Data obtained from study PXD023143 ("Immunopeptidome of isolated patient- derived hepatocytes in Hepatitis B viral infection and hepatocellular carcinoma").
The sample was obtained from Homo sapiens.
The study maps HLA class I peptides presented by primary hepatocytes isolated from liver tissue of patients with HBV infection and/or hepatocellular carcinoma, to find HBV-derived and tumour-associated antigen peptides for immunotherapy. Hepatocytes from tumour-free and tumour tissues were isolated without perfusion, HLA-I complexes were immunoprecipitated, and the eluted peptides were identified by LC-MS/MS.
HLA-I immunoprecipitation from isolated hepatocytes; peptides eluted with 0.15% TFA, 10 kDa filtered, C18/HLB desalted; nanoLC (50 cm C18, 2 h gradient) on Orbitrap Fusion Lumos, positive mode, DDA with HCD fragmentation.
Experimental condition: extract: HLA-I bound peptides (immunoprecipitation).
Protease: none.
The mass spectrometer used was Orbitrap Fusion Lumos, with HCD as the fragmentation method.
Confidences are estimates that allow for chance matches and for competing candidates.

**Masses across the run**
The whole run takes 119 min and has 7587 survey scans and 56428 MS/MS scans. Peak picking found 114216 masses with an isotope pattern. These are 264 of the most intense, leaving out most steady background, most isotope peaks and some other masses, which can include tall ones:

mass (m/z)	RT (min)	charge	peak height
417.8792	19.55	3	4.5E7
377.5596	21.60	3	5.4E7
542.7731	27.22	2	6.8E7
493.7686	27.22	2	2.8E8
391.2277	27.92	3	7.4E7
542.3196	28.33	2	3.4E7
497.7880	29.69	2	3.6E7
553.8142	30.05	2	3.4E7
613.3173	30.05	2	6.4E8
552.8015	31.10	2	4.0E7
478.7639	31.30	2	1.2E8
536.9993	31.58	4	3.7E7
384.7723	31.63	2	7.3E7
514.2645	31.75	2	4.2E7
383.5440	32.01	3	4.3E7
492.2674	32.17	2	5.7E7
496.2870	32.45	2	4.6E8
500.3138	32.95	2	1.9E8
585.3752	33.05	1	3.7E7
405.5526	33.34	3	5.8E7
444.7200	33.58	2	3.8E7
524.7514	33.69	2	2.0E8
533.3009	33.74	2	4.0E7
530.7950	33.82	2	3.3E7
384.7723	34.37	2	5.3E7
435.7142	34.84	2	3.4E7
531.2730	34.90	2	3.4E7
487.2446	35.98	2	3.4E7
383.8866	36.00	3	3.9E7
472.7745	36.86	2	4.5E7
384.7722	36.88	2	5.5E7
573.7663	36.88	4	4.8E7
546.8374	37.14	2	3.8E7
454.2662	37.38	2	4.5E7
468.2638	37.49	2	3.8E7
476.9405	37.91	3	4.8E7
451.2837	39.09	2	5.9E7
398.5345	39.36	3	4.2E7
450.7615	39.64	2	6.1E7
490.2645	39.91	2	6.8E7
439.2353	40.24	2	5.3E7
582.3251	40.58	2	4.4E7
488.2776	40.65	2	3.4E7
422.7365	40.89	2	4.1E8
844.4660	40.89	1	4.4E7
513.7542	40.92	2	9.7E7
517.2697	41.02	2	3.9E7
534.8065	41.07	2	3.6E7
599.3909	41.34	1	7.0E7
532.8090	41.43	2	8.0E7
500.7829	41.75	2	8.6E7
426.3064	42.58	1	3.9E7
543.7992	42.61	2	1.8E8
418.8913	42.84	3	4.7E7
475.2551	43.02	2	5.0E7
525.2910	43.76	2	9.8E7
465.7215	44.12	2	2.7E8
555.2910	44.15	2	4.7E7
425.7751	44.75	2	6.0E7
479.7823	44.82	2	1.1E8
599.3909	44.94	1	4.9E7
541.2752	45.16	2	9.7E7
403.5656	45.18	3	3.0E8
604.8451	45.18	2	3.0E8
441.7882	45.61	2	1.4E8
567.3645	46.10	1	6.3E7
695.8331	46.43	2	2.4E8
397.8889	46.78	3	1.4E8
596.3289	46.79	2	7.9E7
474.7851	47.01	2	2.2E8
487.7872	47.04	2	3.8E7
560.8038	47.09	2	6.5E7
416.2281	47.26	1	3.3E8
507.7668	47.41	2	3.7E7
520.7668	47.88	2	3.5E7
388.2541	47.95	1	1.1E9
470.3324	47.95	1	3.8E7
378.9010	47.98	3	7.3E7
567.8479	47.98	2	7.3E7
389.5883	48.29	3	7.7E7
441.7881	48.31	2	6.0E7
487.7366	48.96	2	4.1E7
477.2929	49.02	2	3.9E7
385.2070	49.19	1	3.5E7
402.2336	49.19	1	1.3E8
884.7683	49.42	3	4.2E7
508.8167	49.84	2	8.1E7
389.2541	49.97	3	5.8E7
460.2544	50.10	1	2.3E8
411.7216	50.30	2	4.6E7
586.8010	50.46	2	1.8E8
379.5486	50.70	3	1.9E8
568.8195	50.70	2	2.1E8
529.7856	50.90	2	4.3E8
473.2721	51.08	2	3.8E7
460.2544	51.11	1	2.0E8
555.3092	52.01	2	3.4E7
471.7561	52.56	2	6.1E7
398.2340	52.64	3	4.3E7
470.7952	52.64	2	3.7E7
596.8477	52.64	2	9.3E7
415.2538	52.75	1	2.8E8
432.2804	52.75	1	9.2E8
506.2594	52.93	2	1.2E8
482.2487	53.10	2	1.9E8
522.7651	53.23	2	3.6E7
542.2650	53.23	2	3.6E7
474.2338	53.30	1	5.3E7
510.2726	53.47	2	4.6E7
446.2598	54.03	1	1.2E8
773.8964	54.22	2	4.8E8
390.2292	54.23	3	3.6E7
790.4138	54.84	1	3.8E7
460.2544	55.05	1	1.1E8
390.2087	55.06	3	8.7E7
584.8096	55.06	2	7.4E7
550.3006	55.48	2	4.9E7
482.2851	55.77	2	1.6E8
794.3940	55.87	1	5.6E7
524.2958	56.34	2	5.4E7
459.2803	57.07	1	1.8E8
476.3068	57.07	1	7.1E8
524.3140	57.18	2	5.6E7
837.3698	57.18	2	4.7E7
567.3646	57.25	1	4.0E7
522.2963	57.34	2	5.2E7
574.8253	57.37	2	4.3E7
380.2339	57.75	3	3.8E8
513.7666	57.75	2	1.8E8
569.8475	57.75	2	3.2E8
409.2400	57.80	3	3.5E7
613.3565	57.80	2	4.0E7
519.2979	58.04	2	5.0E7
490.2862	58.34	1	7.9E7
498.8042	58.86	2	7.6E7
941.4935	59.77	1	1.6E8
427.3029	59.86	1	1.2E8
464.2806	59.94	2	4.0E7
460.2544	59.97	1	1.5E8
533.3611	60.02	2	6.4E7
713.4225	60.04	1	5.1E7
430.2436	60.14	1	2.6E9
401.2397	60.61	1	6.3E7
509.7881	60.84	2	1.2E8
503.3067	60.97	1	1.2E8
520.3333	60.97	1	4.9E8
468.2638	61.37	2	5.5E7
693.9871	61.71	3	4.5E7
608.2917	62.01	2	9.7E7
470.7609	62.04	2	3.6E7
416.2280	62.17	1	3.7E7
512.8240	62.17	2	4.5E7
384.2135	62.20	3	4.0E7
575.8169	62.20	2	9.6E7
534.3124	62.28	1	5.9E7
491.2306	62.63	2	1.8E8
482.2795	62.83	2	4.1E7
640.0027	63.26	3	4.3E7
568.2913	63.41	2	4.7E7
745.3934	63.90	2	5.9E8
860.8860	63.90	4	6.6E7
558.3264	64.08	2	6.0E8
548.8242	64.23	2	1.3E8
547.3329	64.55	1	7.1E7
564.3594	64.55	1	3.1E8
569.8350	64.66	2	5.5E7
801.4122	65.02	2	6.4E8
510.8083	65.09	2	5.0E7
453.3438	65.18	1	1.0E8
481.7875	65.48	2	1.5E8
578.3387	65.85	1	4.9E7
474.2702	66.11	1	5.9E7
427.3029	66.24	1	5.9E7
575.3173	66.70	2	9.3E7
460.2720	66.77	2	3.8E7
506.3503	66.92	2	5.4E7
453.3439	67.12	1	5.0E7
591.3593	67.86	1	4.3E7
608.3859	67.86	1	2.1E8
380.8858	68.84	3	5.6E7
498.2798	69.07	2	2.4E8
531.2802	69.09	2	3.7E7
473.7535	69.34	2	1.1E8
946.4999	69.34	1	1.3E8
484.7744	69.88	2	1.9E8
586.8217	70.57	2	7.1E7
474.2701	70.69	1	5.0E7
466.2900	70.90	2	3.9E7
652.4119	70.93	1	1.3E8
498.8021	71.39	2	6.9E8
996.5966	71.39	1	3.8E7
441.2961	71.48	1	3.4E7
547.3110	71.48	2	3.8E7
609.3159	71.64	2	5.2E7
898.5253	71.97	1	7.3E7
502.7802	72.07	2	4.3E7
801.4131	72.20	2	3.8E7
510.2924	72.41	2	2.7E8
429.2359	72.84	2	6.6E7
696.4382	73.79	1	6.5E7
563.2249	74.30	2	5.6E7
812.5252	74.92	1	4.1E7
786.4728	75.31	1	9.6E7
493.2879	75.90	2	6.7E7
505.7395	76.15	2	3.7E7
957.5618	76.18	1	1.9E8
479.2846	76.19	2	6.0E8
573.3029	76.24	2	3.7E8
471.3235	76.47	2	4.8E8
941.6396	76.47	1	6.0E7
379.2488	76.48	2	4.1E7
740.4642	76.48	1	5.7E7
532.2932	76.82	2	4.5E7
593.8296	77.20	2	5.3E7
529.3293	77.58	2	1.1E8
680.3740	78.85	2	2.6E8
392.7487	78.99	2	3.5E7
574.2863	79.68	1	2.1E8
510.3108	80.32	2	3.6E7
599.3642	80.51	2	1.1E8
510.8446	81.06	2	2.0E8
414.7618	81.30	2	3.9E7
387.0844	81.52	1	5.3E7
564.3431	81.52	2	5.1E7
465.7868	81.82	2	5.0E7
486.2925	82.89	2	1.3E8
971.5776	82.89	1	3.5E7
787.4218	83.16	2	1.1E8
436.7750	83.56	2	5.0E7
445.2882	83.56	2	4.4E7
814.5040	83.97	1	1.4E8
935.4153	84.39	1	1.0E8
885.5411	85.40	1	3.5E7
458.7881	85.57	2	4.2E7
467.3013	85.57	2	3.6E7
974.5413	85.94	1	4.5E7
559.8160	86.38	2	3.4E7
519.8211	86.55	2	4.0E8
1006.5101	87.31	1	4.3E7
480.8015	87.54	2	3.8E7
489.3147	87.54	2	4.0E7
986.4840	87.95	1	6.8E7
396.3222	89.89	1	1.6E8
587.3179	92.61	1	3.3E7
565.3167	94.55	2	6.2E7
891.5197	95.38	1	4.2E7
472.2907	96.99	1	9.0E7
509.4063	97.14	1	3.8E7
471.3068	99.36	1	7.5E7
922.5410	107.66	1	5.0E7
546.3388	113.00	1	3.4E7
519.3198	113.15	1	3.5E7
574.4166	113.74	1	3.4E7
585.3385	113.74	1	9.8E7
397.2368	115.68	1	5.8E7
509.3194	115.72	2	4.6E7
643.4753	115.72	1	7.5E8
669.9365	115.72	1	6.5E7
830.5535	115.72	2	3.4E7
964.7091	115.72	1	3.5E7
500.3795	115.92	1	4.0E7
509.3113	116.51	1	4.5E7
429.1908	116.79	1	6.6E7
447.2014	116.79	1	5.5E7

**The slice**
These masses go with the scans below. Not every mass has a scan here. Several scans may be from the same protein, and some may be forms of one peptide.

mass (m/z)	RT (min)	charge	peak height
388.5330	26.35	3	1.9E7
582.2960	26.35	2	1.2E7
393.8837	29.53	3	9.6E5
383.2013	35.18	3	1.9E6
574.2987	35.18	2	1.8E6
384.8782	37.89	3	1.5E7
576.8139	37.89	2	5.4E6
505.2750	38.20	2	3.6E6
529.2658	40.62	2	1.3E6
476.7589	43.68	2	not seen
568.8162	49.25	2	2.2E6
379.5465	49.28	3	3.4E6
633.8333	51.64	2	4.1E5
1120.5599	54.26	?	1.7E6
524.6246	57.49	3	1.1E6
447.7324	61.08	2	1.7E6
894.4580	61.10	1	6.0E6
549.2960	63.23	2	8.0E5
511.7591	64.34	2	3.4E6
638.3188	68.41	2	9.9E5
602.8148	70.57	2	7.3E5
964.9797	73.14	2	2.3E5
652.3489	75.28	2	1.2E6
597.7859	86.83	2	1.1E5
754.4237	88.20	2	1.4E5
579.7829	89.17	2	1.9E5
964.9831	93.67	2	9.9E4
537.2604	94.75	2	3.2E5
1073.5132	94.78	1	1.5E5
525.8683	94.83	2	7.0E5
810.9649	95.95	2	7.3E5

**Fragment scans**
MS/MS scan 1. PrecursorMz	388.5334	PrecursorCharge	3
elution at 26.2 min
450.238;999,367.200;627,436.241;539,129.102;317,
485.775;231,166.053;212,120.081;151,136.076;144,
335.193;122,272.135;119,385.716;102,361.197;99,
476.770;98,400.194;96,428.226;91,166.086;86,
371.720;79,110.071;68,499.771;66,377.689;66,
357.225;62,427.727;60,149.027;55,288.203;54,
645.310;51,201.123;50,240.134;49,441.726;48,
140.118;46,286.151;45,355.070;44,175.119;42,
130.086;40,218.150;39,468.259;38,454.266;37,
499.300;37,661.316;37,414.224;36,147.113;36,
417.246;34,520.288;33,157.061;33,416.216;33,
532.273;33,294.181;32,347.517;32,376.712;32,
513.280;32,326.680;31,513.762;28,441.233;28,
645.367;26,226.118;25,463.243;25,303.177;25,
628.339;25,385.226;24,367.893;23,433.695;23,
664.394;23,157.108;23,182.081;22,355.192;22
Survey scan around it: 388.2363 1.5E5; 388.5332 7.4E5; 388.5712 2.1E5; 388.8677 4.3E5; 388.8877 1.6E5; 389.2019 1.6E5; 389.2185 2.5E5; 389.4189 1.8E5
Assigned peaks:
166.053 y1
286.151 b2
400.194 b3
513.280 b4
335.193 b5^2
385.716 b6^2
450.238 b7^2
499.771 b8^2
201.123 y2-64
326.680 b5-17^2
376.712 b6-18^2
441.233 b7-18^2
441.726 b7-17^2
367.200 precursor-64^3
ID: RENIRTEVM[Oxidation] [99%]
From: Guanidinoacetate N-methyltransferase (GAMT, Q14353)

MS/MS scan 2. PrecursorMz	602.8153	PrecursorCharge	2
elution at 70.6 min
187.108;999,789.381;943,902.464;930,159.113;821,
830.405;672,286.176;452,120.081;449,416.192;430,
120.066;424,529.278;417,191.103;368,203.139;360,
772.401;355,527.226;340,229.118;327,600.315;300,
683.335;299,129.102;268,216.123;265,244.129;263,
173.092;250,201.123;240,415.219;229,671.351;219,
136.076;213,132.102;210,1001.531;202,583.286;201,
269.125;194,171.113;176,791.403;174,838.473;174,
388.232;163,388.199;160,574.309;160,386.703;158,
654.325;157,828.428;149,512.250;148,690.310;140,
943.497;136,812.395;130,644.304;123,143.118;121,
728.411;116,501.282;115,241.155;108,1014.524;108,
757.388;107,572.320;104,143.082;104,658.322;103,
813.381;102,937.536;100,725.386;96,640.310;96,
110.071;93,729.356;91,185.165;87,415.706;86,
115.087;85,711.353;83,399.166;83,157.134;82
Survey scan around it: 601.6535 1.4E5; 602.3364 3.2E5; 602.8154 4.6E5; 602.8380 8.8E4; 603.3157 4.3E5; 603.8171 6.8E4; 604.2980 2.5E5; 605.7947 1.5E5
Assigned peaks:
120.066 y1
191.103 y2
187.108 b2
286.176 b3
415.219 b4
683.335 b7
830.405 b8
943.497 b9
1014.524 b10
173.092 y2-18
244.129 y3-18
772.401 y8-18
812.395 b8-18
813.381 b8-17
159.113 a2
269.125 int(PGN)
416.192 int(PGNF)
529.278 int(PGNFI)
600.315 int(PGNFIA)
120.081 immonium F
ID: SVVEPGNFIAAT [99%]
From: D-beta-hydroxybutyrate dehydrogenase, mitochondrial (BDH1, Q02338)
Apparently also in the isolation window: KM[Oxidation]LDEGVIVAL [z=2] - y1 132.102, y2 203.139, b6 690.310, b7 789.381, b8 902.464, b9 1001.531

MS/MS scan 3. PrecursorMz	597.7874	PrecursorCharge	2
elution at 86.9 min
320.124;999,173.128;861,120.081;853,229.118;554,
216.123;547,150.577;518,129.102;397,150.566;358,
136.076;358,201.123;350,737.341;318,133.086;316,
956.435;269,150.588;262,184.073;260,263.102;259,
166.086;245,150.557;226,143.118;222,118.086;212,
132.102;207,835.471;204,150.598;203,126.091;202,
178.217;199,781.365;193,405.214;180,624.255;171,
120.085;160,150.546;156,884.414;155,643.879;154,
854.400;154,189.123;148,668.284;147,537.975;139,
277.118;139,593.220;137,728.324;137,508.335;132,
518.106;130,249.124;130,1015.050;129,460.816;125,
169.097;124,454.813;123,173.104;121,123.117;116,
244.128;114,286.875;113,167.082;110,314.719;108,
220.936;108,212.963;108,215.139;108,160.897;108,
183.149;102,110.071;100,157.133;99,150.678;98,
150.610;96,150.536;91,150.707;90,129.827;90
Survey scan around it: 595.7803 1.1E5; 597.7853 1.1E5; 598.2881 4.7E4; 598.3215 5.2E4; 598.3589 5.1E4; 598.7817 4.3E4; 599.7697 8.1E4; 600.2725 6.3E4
Assigned peaks: no ion series assigned
ID: not identified

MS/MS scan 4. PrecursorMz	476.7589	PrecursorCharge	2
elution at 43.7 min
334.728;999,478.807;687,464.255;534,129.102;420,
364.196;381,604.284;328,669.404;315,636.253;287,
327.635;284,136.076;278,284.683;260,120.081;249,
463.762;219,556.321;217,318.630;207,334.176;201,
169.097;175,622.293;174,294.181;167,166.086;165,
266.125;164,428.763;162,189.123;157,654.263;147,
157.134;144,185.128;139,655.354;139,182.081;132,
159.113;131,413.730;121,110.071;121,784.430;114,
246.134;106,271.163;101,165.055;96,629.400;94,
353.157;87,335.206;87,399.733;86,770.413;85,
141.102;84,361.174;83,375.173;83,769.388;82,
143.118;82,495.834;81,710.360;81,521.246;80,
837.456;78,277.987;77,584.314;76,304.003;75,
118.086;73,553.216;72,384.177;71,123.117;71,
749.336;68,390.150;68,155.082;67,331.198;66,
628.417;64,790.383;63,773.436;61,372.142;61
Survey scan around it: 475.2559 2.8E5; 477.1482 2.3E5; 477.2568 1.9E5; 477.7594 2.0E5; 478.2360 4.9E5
Assigned peaks: no ion series assigned
ID: none found

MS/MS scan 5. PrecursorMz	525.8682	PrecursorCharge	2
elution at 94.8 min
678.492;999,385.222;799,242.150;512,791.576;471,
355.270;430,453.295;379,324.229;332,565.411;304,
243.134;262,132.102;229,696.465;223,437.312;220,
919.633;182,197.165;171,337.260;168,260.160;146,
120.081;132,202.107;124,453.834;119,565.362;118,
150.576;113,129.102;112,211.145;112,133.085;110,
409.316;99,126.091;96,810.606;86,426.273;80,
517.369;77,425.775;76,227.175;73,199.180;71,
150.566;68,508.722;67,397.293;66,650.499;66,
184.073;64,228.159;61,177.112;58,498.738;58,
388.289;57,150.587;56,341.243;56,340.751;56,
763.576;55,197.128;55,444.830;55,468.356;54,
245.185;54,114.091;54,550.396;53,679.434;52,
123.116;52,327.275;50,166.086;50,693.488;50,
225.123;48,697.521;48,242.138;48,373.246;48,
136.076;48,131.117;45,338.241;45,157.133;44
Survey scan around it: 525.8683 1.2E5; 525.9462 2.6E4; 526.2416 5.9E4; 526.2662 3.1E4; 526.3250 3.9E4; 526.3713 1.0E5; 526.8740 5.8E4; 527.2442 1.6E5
Assigned peaks:
132.102 y1
260.160 y2
373.246 y3
696.465 y6
355.270 b3
565.411 b5
678.492 b6
791.576 b7
919.633 b8
114.091 y1-18
242.150 y2-18
243.134 y2-17
679.434 y6-17
337.260 b3-18
338.241 b3-17
327.275 a3
650.499 a6
763.576 a7
324.229 int(LIP)
437.312 int(LIPL)
ID: KLIPLLLQL [90%]

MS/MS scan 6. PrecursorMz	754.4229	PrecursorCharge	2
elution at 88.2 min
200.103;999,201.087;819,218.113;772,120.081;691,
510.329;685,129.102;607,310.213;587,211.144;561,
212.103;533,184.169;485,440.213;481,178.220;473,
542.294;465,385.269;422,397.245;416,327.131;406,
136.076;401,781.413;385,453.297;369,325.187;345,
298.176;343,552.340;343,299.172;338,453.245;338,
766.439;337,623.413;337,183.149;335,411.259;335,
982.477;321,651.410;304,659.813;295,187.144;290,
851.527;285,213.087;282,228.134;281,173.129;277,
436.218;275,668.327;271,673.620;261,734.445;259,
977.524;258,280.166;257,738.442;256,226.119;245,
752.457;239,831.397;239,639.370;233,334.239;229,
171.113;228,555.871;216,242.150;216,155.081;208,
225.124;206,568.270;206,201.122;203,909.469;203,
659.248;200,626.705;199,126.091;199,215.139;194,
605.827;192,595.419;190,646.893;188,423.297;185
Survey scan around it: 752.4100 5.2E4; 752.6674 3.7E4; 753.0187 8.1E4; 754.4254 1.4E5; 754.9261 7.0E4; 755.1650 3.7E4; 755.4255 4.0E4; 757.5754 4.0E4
Assigned peaks:
218.113 y2
542.294 y5
201.122 b2
298.176 b3
411.259 b4
510.329 b5
623.413 b6
752.457 b7
851.527 b8
200.103 y2-18
201.087 y2-17
280.166 b3-18
734.445 b7-18
173.129 a2
595.419 a6
310.213 int(PLV)
325.187 int(PNI)
327.131 int(DPN)
397.245 int(SPLV)
423.297 int(PLVL)
440.213 int(DPNI)
453.245 int(PNIQ)
552.340 int(PLVLE)
651.410 int(PLVLEV)
ID: LSPLVLEVDPNIQA [99%]
From: Keratin, type II cytoskeletal 8 (KRT8, P05787) (or a close relative)

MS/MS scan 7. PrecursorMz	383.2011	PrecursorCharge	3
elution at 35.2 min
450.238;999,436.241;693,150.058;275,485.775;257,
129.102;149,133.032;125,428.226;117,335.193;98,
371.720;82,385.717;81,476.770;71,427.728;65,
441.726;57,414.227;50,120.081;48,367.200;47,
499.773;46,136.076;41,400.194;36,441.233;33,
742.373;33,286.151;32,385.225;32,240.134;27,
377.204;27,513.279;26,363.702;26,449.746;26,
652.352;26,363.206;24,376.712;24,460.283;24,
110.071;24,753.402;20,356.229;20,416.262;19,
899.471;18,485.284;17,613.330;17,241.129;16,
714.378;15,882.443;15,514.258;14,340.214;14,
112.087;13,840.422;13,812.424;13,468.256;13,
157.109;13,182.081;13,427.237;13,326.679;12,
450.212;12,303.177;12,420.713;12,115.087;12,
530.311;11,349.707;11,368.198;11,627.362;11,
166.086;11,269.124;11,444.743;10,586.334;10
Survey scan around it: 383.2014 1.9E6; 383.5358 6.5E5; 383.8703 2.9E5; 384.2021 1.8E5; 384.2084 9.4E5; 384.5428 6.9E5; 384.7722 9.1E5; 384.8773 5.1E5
Compared with scan 1, this peptide measures about 16.00 Da lighter. Recurring here: that scan's b2, b3, b4, b5^2, b6^2, b7^2 and b8^2. Moved by the same mass: that scan's y1 to 150.058.
Assigned peaks:
150.058 y1
286.151 b2
400.194 b3
513.279 b4
335.193 b5^2
385.717 b6^2
899.471 b7
450.238 b7^2
499.773 b8^2
269.124 b2-17
652.352 b5-17
326.679 b5-17^2
753.402 b6-17
376.712 b6-18^2
882.443 b7-17
441.233 b7-18^2
441.726 b7-17^2
485.284 a4
112.087 immonium R-17
ID: RENIRTEVM [99%]
From: Guanidinoacetate N-methyltransferase (GAMT, Q14353)

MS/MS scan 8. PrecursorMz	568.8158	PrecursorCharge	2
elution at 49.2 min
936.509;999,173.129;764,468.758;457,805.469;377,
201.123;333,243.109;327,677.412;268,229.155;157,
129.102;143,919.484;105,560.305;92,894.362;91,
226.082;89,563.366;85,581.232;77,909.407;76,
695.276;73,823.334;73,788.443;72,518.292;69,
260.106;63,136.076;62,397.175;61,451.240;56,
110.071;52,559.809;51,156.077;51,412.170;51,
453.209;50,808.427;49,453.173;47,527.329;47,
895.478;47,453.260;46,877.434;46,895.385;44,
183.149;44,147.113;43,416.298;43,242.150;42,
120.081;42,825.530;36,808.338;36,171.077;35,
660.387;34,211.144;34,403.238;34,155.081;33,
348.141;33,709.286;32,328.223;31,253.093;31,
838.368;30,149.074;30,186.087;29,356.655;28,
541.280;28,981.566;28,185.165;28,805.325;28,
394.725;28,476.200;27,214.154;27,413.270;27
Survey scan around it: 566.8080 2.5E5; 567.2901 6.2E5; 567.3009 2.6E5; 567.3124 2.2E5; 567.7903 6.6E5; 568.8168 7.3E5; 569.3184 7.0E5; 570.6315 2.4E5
Assigned peaks:
147.113 y1
416.298 y3
563.366 y4
677.412 y5
805.469 y6
403.238 y6^2
936.509 y7
468.758 y7^2
518.292 y8^2
201.123 b2
877.434 b7
129.102 y1-18
660.387 y5-17
788.443 y6-17
394.725 y6-17^2
919.484 y7-17
173.129 a2
559.809 precursor-18^2
560.305 precursor-17^2
243.109 int(QN)
260.106 int(MQ)
120.081 immonium F
ID: TVMQNFRLK [99%]
From: Cytochrome P450 2A6 (CYP2A6, P11509) (or a close relative)

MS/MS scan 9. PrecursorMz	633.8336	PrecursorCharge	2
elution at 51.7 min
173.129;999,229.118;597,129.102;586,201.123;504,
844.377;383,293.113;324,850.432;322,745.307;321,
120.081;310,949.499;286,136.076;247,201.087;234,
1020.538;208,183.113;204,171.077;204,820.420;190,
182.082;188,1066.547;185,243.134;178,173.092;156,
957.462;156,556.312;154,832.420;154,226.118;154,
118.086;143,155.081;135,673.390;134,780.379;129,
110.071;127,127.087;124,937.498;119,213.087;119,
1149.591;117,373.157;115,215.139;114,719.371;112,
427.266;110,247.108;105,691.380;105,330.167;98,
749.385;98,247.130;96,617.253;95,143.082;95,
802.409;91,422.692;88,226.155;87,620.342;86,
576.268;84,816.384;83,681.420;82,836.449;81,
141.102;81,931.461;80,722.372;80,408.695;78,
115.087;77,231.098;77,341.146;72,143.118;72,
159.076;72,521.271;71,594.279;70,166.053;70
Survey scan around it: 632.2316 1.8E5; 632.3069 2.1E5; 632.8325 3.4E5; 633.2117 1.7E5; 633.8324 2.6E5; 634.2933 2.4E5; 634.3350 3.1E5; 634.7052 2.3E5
Assigned peaks:
118.086 y1
247.130 y2
673.390 y6
836.449 y7
937.498 y8
1066.547 y9
201.123 b2
330.167 b3
594.279 b5
722.372 b6
850.432 b7
949.499 b8
1020.538 b9
1149.591 b10
229.118 y2-18
183.113 b2-18
576.268 b5-18
832.420 b7-18
173.129 a2
173.092 int(AE-28)
201.087 int(AE)
213.087 int(ET-18)
215.139 int(LE-28)
231.098 int(ET)
243.134 int(LE)
427.266 int(KQVA)
521.271 int(TYKQ)
136.076 immonium Y
ID: SLETYKQVAEV [99%]
From: D-beta-hydroxybutyrate dehydrogenase, mitochondrial (BDH1, Q02338)

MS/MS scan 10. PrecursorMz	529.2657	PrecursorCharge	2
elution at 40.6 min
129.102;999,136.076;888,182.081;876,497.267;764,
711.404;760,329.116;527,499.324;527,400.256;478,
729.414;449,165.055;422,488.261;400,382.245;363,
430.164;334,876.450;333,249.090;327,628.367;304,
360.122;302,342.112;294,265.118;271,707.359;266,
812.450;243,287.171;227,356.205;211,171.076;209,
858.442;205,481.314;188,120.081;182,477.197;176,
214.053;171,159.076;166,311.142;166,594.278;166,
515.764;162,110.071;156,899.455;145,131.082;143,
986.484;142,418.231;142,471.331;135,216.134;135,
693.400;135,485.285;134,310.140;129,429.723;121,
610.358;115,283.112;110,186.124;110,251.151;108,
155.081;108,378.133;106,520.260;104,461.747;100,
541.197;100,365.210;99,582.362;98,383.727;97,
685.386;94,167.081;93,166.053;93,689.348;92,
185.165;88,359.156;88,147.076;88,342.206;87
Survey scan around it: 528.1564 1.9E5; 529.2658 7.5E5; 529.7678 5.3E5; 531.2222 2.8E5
Assigned peaks:
182.081 y1
329.116 y2
430.164 y3
899.455 y7
986.484 y8
159.076 b2
287.171 b3
400.256 b4
499.324 b5
628.367 b6
729.414 b7
365.210 b7^2
876.450 b8
265.118 y2-64
541.197 y4-18
594.278 y5-64
707.359 y6-64
382.245 b4-18
481.314 b5-18
610.358 b6-18
711.404 b7-18
356.205 b7-18^2
812.450 b8-64
858.442 b8-18
429.723 b8-18^2
131.082 a2
471.331 a5
497.267 precursor-64^2
520.260 precursor-18^2
216.134 int(SK)
249.090 int(TM[Oxidation])
360.122 int(ETM[Oxidation]-18)
378.133 int(ETM[Oxidation])
477.197 int(VETM[Oxidation])
136.076 immonium Y
ID: ASKLVETM[Oxidation]Y [99%]
From: Transmembrane protein 135 (TMEM135, Q86UB9)

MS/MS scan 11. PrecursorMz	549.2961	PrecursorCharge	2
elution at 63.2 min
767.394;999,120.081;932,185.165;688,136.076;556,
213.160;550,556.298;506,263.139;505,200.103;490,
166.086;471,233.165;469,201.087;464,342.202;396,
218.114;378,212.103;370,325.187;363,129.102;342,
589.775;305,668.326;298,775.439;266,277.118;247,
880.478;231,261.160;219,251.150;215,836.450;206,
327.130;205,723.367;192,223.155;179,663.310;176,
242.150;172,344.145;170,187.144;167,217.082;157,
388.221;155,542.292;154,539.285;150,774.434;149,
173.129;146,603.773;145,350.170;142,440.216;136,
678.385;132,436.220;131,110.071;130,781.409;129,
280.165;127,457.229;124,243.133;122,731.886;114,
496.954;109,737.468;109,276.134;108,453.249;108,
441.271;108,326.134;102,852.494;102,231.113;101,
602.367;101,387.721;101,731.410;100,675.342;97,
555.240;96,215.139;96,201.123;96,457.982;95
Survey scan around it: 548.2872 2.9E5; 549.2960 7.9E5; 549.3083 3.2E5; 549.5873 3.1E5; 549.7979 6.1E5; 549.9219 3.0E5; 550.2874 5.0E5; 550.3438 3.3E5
Compared with scan 6, the neutral mass is about 410.25 Da lighter. Recurring here: that scan's y2 and y5. Moved by the same mass: scan 6's b6 to 213.160 (b2 here), b7 to 342.202 (b3 here), b8 to 441.271 (b4 here).
Assigned peaks:
218.114 y2
542.292 y5
213.160 b2
342.202 b3
441.271 b4
556.298 b5
767.394 b7
880.478 b8
200.103 y2-18
201.087 y2-17
185.165 a2
325.187 int(PNI)
326.134 int(EVD-18)
327.130 int(DPN)
344.145 int(EVD)
440.216 int(DPNI)
453.249 int(PNIQ)
457.229 int(LEVD)
ID: VLEVDPNIQA [99%]
From: Keratin, type II cytoskeletal 8 (KRT8, P05787) (or a close relative)

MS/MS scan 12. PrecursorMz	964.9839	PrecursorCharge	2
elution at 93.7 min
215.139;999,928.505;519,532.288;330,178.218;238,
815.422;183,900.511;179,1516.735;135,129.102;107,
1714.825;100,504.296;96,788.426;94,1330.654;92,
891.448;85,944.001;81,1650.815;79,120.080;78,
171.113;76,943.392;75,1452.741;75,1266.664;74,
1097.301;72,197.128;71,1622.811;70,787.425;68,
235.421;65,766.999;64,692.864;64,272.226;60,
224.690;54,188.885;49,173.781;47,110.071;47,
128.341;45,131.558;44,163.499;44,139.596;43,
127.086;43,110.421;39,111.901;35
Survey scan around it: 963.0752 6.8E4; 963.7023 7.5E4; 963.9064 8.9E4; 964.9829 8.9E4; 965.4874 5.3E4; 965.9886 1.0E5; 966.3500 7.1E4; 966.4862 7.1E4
Assigned peaks:
215.139 y2
532.288 b5
815.422 b7
928.505 b8
1330.654 b12
1516.735 b14
1714.825 b16
1266.664 b12-64
197.128 a2
504.296 a5
787.425 a7
900.511 a8
171.113 int(LG)
110.071 immonium H
ID: [Gln->pyro-Glu]-QLGLHPWLPSAM[Oxidation]EGPTPV [90%]
From: NADH-ubiquinone oxidoreductase chain 5 (MT-ND5, P03915)

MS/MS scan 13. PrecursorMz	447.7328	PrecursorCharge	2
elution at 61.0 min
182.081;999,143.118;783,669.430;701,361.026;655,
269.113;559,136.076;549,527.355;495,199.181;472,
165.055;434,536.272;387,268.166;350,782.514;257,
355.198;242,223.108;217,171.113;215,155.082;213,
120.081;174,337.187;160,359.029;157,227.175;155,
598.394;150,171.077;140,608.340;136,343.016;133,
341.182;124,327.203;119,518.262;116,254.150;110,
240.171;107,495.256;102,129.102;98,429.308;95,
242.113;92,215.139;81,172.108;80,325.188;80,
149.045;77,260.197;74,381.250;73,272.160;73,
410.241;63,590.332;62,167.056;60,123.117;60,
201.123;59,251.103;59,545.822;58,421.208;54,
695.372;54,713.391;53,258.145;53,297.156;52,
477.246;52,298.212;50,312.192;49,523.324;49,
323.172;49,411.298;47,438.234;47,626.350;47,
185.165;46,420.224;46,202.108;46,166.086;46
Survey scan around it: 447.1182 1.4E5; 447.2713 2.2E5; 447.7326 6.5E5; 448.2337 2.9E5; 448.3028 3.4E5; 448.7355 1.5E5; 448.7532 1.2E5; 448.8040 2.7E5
Assigned peaks:
182.081 y1
269.113 y2
536.272 y5
171.113 b2
272.160 b3
626.350 b7
251.103 y2-18
421.208 y4-18
518.262 y5-18
254.150 b3-18
341.182 b4-18
438.234 b5-18
495.256 b6-18
608.340 b7-18
695.372 b8-18
143.118 a2
242.113 int(SPG)
258.145 int(GLS)
268.166 int(PGL)
355.198 int(SPGL)
136.076 immonium Y
ID: GLTSPGLSY [99%]
From: Keratin, type II cytoskeletal 8 (KRT8, P05787) (or a close relative)

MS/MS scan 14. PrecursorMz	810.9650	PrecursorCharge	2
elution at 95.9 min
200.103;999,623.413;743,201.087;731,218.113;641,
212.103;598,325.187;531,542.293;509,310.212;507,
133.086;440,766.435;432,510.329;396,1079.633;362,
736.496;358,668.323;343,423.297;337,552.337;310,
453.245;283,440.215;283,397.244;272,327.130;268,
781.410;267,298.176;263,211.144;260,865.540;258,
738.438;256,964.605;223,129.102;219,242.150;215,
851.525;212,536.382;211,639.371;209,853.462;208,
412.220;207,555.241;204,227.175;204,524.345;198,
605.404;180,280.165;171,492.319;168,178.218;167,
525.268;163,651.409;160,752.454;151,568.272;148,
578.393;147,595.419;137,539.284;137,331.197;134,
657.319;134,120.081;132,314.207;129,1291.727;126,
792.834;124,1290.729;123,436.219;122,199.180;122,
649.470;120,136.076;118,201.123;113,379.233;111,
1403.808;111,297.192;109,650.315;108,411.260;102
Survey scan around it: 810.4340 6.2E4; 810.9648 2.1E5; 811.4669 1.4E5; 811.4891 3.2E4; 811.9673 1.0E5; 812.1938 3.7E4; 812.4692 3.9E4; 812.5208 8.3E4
Compared with scan 6, the neutral mass is about 113.08 Da heavier. Shared peaks include scan 6's y2 and y5. Moved by the same mass: that scan's b2 to 314.207 (b3 here), b3 to 411.260 (b4 here), b4 to 524.345 (b5 here), b5 to 623.413 (b6 here), b6 to 736.496 (b7 here).
Assigned peaks:
218.113 y2
331.197 y3
542.293 y5
657.319 y6
227.175 b2
314.207 b3
411.260 b4
524.345 b5
623.413 b6
736.496 b7
865.540 b8
964.605 b9
1079.633 b10
1290.729 b12
1403.808 b13
200.103 y2-18
201.087 y2-17
525.268 y5-17
605.404 b6-18
199.180 a2
595.419 a6
280.165 int(LSP-18)
298.176 int(LSP)
310.212 int(PLV)
325.187 int(PNI)
327.130 int(DPN)
397.244 int(SPLV)
423.297 int(PLVL)
440.215 int(DPNI)
453.245 int(PNIQ)
552.337 int(PLVLE)
651.409 int(PLVLEV)
1291.727 b12 M+1
ID: LLSPLVLEVDPNIQA [99%]
From: Keratin, type II cytoskeletal 8 (KRT8, P05787) (or a close relative)

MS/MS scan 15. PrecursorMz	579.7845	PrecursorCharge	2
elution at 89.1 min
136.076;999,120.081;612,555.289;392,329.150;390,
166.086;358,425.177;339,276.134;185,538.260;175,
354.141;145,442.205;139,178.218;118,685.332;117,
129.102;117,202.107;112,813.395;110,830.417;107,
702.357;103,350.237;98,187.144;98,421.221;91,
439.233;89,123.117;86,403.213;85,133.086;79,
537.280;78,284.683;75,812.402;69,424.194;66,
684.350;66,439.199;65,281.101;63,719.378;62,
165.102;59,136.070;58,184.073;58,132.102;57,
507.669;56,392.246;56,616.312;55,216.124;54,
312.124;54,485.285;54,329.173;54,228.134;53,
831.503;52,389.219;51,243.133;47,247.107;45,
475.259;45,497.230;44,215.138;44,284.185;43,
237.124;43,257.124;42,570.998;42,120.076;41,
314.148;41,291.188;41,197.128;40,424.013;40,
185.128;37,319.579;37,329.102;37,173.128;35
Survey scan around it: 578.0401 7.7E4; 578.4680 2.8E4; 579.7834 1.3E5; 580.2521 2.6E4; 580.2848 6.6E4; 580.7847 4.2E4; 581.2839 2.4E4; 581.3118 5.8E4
Assigned peaks:
166.086 y1
329.150 y2
257.124 b2
442.205 b4
555.289 b5
702.357 b6
830.417 b7
439.199 y3-18
354.141 b3-17
424.194 b4-18
425.177 b4-17
537.280 b5-18
538.260 b5-17
684.350 b6-18
685.332 b6-17
812.402 b7-18
813.395 b7-17
185.128 int(AL)
276.134 int(FQ)
314.148 int(QNA)
389.219 int(LFQ)
120.081 immonium F
136.076 immonium Y
ID: QQNALFQYF [99%]
From: Protein strawberry notch homolog 1 (SBNO1, A3KN83)

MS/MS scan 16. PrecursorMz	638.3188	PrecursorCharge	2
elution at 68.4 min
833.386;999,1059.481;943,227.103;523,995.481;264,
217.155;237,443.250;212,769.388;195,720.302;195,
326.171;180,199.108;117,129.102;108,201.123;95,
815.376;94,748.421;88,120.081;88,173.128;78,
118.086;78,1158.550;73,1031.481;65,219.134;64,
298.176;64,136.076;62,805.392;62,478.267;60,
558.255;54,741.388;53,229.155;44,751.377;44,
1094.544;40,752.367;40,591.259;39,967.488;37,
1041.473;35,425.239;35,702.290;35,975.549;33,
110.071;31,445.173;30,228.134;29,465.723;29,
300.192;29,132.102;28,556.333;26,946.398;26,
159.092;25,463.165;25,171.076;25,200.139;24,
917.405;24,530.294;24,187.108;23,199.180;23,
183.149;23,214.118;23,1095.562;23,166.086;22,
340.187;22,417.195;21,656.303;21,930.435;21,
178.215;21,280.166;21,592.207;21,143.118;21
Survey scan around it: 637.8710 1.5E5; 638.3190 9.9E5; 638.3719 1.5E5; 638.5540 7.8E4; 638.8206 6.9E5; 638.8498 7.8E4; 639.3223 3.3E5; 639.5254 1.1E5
Assigned peaks:
118.086 y1
217.155 y2
443.250 y4
556.333 y5
591.259 b4
720.302 b5
833.386 b6
417.195 b6^2
930.435 b7
465.723 b7^2
1059.481 b8
1158.550 b9
425.239 y4-18
656.303 b5-64
702.290 b5-18
769.388 b6-64
815.376 b6-18
995.481 b8-64
1041.473 b8-18
1094.544 b9-64
805.392 a6
1031.481 a8
199.108 int(PE-28)
227.103 int(PE)
326.171 int(PEV)
340.187 int(ELP)
445.173 int(WEE)
463.165 int(M[Oxidation]WE)
558.255 int(WEEL)
592.207 int(M[Oxidation]WEE)
159.092 immonium W
ID: KM[Oxidation]WEELPEVV [99%]
From: D-beta-hydroxybutyrate dehydrogenase, mitochondrial (BDH1, Q02338)

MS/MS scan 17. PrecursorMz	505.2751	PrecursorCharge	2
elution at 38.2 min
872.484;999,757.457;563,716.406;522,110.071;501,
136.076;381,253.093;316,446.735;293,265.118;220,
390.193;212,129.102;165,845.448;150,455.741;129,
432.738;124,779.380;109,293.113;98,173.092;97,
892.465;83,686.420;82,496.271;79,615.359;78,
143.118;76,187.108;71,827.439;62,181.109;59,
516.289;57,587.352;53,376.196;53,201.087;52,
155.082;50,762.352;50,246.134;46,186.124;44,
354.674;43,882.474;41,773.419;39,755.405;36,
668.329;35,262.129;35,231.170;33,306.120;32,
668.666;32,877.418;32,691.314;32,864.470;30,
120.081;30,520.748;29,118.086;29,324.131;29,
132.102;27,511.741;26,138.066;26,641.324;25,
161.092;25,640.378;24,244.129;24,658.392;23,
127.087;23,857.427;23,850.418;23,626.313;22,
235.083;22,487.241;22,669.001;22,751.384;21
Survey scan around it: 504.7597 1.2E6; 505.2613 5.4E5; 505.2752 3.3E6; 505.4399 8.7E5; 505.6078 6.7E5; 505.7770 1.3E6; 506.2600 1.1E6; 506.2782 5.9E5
Assigned peaks:
118.086 y1
231.170 y2
587.352 y5
686.420 y6
757.457 y7
872.484 y8
253.093 b2
324.131 b3
354.674 b6^2
779.380 b7
390.193 b7^2
892.465 b8
446.735 b8^2
235.083 b2-18
306.120 b3-18
691.314 b6-17
762.352 b7-17
751.384 a7
864.470 a8
496.271 precursor-18^2
173.092 int(EA-28)
201.087 int(EA)
110.071 immonium H
ID: HDAVREALV [99%]
From: Cytochrome P450 2A6 (CYP2A6, P11509) (or a close relative)

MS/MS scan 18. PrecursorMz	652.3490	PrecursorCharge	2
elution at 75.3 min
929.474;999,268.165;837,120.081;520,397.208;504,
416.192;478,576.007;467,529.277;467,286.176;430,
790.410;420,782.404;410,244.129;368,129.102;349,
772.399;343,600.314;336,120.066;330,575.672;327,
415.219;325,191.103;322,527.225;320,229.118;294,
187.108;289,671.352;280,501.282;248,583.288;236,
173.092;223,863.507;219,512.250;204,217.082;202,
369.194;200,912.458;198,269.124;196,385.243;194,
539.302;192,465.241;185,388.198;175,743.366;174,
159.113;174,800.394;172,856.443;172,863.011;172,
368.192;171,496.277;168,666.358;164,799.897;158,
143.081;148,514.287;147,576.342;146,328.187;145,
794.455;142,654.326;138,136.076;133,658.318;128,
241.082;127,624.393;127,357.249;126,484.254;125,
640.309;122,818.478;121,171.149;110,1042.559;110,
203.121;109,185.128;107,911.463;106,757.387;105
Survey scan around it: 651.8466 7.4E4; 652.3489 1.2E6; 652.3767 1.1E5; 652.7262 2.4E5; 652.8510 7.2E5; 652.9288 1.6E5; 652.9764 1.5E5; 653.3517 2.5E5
Relative to scan 2, this peptide measures about 99.07 Da heavier. Shared peaks include scan 2's y1 and y2. Shifted by that mass: that scan's b2 to 286.176 (b3 here), b3 to 385.243 (b4 here), b4 to 514.287 (b5 here), b7 to 782.404 (b8 here), b8 to 929.474 (b9 here).
Assigned peaks:
120.066 y1
191.103 y2
790.410 y8
187.108 b2
286.176 b3
385.243 b4
514.287 b5
782.404 b8
929.474 b9
1042.559 b10
173.092 y2-18
244.129 y3-18
772.399 y8-18
268.165 b3-18
496.277 b5-18
911.463 b9-18
159.113 a2
357.249 a4
143.081 int(AA)
185.128 int(IA)
229.118 int(VE)
269.124 int(PGN)
328.187 int(VVE)
415.219 int(SVVE)
416.192 int(PGNF)
529.277 int(PGNFI)
600.314 int(PGNFIA)
120.081 immonium F
ID: VSVVEPGNFIAAT [99%]
From: D-beta-hydroxybutyrate dehydrogenase, mitochondrial (BDH1, Q02338)

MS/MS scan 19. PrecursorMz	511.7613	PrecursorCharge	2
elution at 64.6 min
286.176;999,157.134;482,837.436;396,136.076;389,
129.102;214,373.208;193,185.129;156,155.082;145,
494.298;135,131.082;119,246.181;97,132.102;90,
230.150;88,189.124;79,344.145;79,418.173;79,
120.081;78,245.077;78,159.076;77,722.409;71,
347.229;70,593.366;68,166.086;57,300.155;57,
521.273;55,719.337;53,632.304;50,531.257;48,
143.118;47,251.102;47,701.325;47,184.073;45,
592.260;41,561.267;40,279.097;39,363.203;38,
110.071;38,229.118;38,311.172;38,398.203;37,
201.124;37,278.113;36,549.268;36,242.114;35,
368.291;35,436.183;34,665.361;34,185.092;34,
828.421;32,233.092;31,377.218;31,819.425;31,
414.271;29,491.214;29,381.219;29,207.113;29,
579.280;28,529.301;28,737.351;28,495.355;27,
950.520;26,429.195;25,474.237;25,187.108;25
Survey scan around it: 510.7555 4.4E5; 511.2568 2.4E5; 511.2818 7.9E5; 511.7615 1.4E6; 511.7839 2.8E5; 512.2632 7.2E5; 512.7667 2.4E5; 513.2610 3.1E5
Assigned peaks:
132.102 y1
189.124 y2
286.176 y3
373.208 y4
159.076 b2
436.183 b5
549.268 b6
737.351 b8
418.173 b5-18
531.257 b6-18
632.304 b7-18
719.337 b8-18
131.082 a2
521.273 a6
242.114 int(SPG)
278.113 int(YGG)
136.076 immonium Y
ID: SAYGGLTSPGL [99%]
From: Keratin, type II cytoskeletal 8 (KRT8, P05787) (or a close relative)
Apparently also in the isolation window: ALDEVFTKV [z=2] - b2 185.129, y2 246.181, b3 300.155, y3 347.229, b4 429.195, y4 494.298, y5 593.366, y6 722.409, y7 837.436, y8 950.520

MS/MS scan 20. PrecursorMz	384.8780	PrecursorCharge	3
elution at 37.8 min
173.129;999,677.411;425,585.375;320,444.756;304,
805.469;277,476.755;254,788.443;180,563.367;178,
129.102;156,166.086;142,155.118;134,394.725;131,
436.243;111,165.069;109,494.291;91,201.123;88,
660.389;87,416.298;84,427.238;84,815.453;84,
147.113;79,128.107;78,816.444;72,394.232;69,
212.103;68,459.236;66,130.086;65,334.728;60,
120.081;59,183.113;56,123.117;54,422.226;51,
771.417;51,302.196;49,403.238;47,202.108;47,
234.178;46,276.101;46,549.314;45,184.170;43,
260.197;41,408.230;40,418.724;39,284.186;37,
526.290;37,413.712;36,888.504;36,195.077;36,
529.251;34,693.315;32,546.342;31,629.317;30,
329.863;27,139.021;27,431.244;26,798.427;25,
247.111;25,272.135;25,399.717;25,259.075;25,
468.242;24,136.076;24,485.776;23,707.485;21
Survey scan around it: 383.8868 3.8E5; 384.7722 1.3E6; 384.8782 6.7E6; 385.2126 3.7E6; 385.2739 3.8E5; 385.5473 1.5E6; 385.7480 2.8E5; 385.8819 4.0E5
Relative to scan 8, the neutral mass is about 16.00 Da heavier. Shared peaks include that scan's b2, y1, y3, y4, y5, y6 and y6^2. Shifted by that mass, divided by the ion's charge: that scan's y7^2 to 476.755, y8^2 to 526.290.
Assigned peaks:
147.113 y1
260.197 y2
416.298 y3
563.367 y4
677.411 y5
805.469 y6
403.238 y6^2
476.755 y7^2
526.290 y8^2
201.123 b2
129.102 y1-18
130.086 y1-17
546.342 y4-17
660.389 y5-17
788.443 y6-17
394.725 y6-17^2
888.504 y7-64
444.756 y7-64^2
468.242 y7-17^2
494.291 y8-64^2
183.113 b2-18
173.129 a2
247.111 int(VM[Oxidation])
276.101 int(M[Oxidation]Q)
120.081 immonium F
ID: TVM[Oxidation]QNFRLK [99%]
From: Cytochrome P450 2A6 (CYP2A6, P11509) (or a close relative)

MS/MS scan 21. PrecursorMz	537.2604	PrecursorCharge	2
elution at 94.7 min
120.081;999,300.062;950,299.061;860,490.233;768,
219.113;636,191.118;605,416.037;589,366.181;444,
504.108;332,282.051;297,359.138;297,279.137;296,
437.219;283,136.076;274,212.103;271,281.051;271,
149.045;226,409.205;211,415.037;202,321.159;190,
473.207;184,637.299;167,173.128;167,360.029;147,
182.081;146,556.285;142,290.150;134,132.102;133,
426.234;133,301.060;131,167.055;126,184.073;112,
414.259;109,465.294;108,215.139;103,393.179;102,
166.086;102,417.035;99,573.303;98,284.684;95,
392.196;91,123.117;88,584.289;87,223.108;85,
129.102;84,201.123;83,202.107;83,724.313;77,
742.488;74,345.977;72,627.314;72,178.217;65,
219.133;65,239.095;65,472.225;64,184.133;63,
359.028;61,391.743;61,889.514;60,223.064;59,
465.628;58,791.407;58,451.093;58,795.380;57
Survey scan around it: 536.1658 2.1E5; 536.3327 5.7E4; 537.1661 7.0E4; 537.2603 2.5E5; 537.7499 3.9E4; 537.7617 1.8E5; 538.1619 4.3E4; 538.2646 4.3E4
Assigned peaks:
132.102 y1
279.137 y2
393.179 y3
490.233 y4
637.299 y5
219.113 b2
366.181 b3
437.219 b4
584.289 b5
795.380 b7
215.139 y2-64
426.234 y4-64
472.225 y4-18
473.207 y4-17
573.303 y5-64
791.407 y7-64
191.118 a2
290.150 int(AFA)
359.138 int(PNM[Oxidation])
120.081 immonium F
ID: FAFAFPNM[Oxidation]L [99%]
From: Na(+)/citrate cotransporter (SLC13A5, Q86YT5)

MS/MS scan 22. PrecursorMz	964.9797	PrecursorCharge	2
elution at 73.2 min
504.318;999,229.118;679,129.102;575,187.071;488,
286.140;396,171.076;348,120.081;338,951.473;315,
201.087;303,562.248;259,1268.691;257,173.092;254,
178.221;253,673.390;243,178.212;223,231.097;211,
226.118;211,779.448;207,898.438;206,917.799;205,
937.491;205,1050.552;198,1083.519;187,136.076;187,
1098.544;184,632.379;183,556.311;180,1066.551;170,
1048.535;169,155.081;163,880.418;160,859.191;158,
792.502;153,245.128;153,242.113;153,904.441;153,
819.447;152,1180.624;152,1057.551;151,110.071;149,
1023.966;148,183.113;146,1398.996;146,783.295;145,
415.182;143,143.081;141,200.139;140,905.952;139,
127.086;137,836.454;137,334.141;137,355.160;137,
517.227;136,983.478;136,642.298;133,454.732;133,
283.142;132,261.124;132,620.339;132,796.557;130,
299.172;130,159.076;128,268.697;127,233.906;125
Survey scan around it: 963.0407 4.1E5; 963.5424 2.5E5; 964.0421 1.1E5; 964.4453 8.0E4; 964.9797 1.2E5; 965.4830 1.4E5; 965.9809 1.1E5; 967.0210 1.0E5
Compared with scan 9, this peptide measures about 662.29 Da heavier. Recurring here: that scan's y6, y7, y8 and y9.
Assigned peaks:
673.390 y6
836.454 y7
937.491 y8
1066.551 y9
187.071 b2
286.140 b3
415.182 b4
562.248 b5
229.118 y2-18
1048.535 y9-18
159.076 a2
299.172 int(QVA)
120.081 immonium F
136.076 immonium Y
ID: GEVEFTSLETYKQVAEV [99%]
From: D-beta-hydroxybutyrate dehydrogenase, mitochondrial (BDH1, Q02338)

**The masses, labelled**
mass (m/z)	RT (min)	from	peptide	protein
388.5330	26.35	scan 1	RENIRTEVM[Oxidation]	GAMT
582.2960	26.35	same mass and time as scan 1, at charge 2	RENIRTEVM[Oxidation]	GAMT
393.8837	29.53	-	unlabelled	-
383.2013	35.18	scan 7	RENIRTEVM	GAMT
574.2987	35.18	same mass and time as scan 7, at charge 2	RENIRTEVM	GAMT
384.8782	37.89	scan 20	TVM[Oxidation]QNFRLK	CYP2A6 (or a close relative)
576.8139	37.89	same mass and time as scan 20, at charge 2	TVM[Oxidation]QNFRLK	CYP2A6 (or a close relative)
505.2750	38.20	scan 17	HDAVREALV	CYP2A6 (or a close relative)
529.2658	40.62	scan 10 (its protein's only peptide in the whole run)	ASKLVETM[Oxidation]Y	TMEM135 (rests on one peptide)
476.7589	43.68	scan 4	unlabelled	-
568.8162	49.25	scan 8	TVMQNFRLK	CYP2A6 (or a close relative)
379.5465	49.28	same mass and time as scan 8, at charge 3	TVMQNFRLK	CYP2A6 (or a close relative)
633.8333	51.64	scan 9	SLETYKQVAEV	BDH1
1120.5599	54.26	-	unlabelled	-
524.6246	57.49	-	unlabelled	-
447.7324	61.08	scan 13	GLTSPGLSY	KRT8 (or a close relative)
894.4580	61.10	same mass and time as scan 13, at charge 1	GLTSPGLSY	KRT8 (or a close relative)
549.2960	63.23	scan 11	VLEVDPNIQA	KRT8 (or a close relative)
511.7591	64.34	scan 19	SAYGGLTSPGL	KRT8 (or a close relative)
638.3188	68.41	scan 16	KM[Oxidation]WEELPEVV	BDH1
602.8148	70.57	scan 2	SVVEPGNFIAAT	BDH1
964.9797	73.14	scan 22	GEVEFTSLETYKQVAEV	BDH1
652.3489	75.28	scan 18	VSVVEPGNFIAAT	BDH1
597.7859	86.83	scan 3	unlabelled	-
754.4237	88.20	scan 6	LSPLVLEVDPNIQA	KRT8 (or a close relative)
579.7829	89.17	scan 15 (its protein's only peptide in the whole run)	QQNALFQYF	SBNO1 (rests on one peptide)
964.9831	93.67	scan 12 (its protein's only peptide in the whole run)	[Gln->pyro-Glu]-QLGLHPWLPSAM[Oxidation]EGPTPV	MT-ND5 (rests on one peptide)
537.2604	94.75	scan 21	FAFAFPNM[Oxidation]L	SLC13A5
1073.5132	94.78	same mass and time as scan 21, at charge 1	FAFAFPNM[Oxidation]L	SLC13A5
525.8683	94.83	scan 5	KLIPLLLQL	-
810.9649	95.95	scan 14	LLSPLVLEVDPNIQA	KRT8 (or a close relative)

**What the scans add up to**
- Scans 2, 9, 16, 18 and 22: 5 peptides of D-beta-hydroxybutyrate dehydrogenase, mitochondrial (BDH1, Q02338). These scans cover residues 151-167, 233-245 and 259-268 of its 343 residues.
- Scans 6, 11, 13, 14 and 19: 5 peptides of Keratin, type II cytoskeletal 8 (KRT8, P05787). These scans cover residues 72-86 and 425-437 of its 483 residues.
- Scans 8, 17 and 20: 2 peptides of Cytochrome P450 2A6 (CYP2A6, P11509). These scans cover residues 84-92 and 455-463 of its 494 residues. Each could also come from a close relative.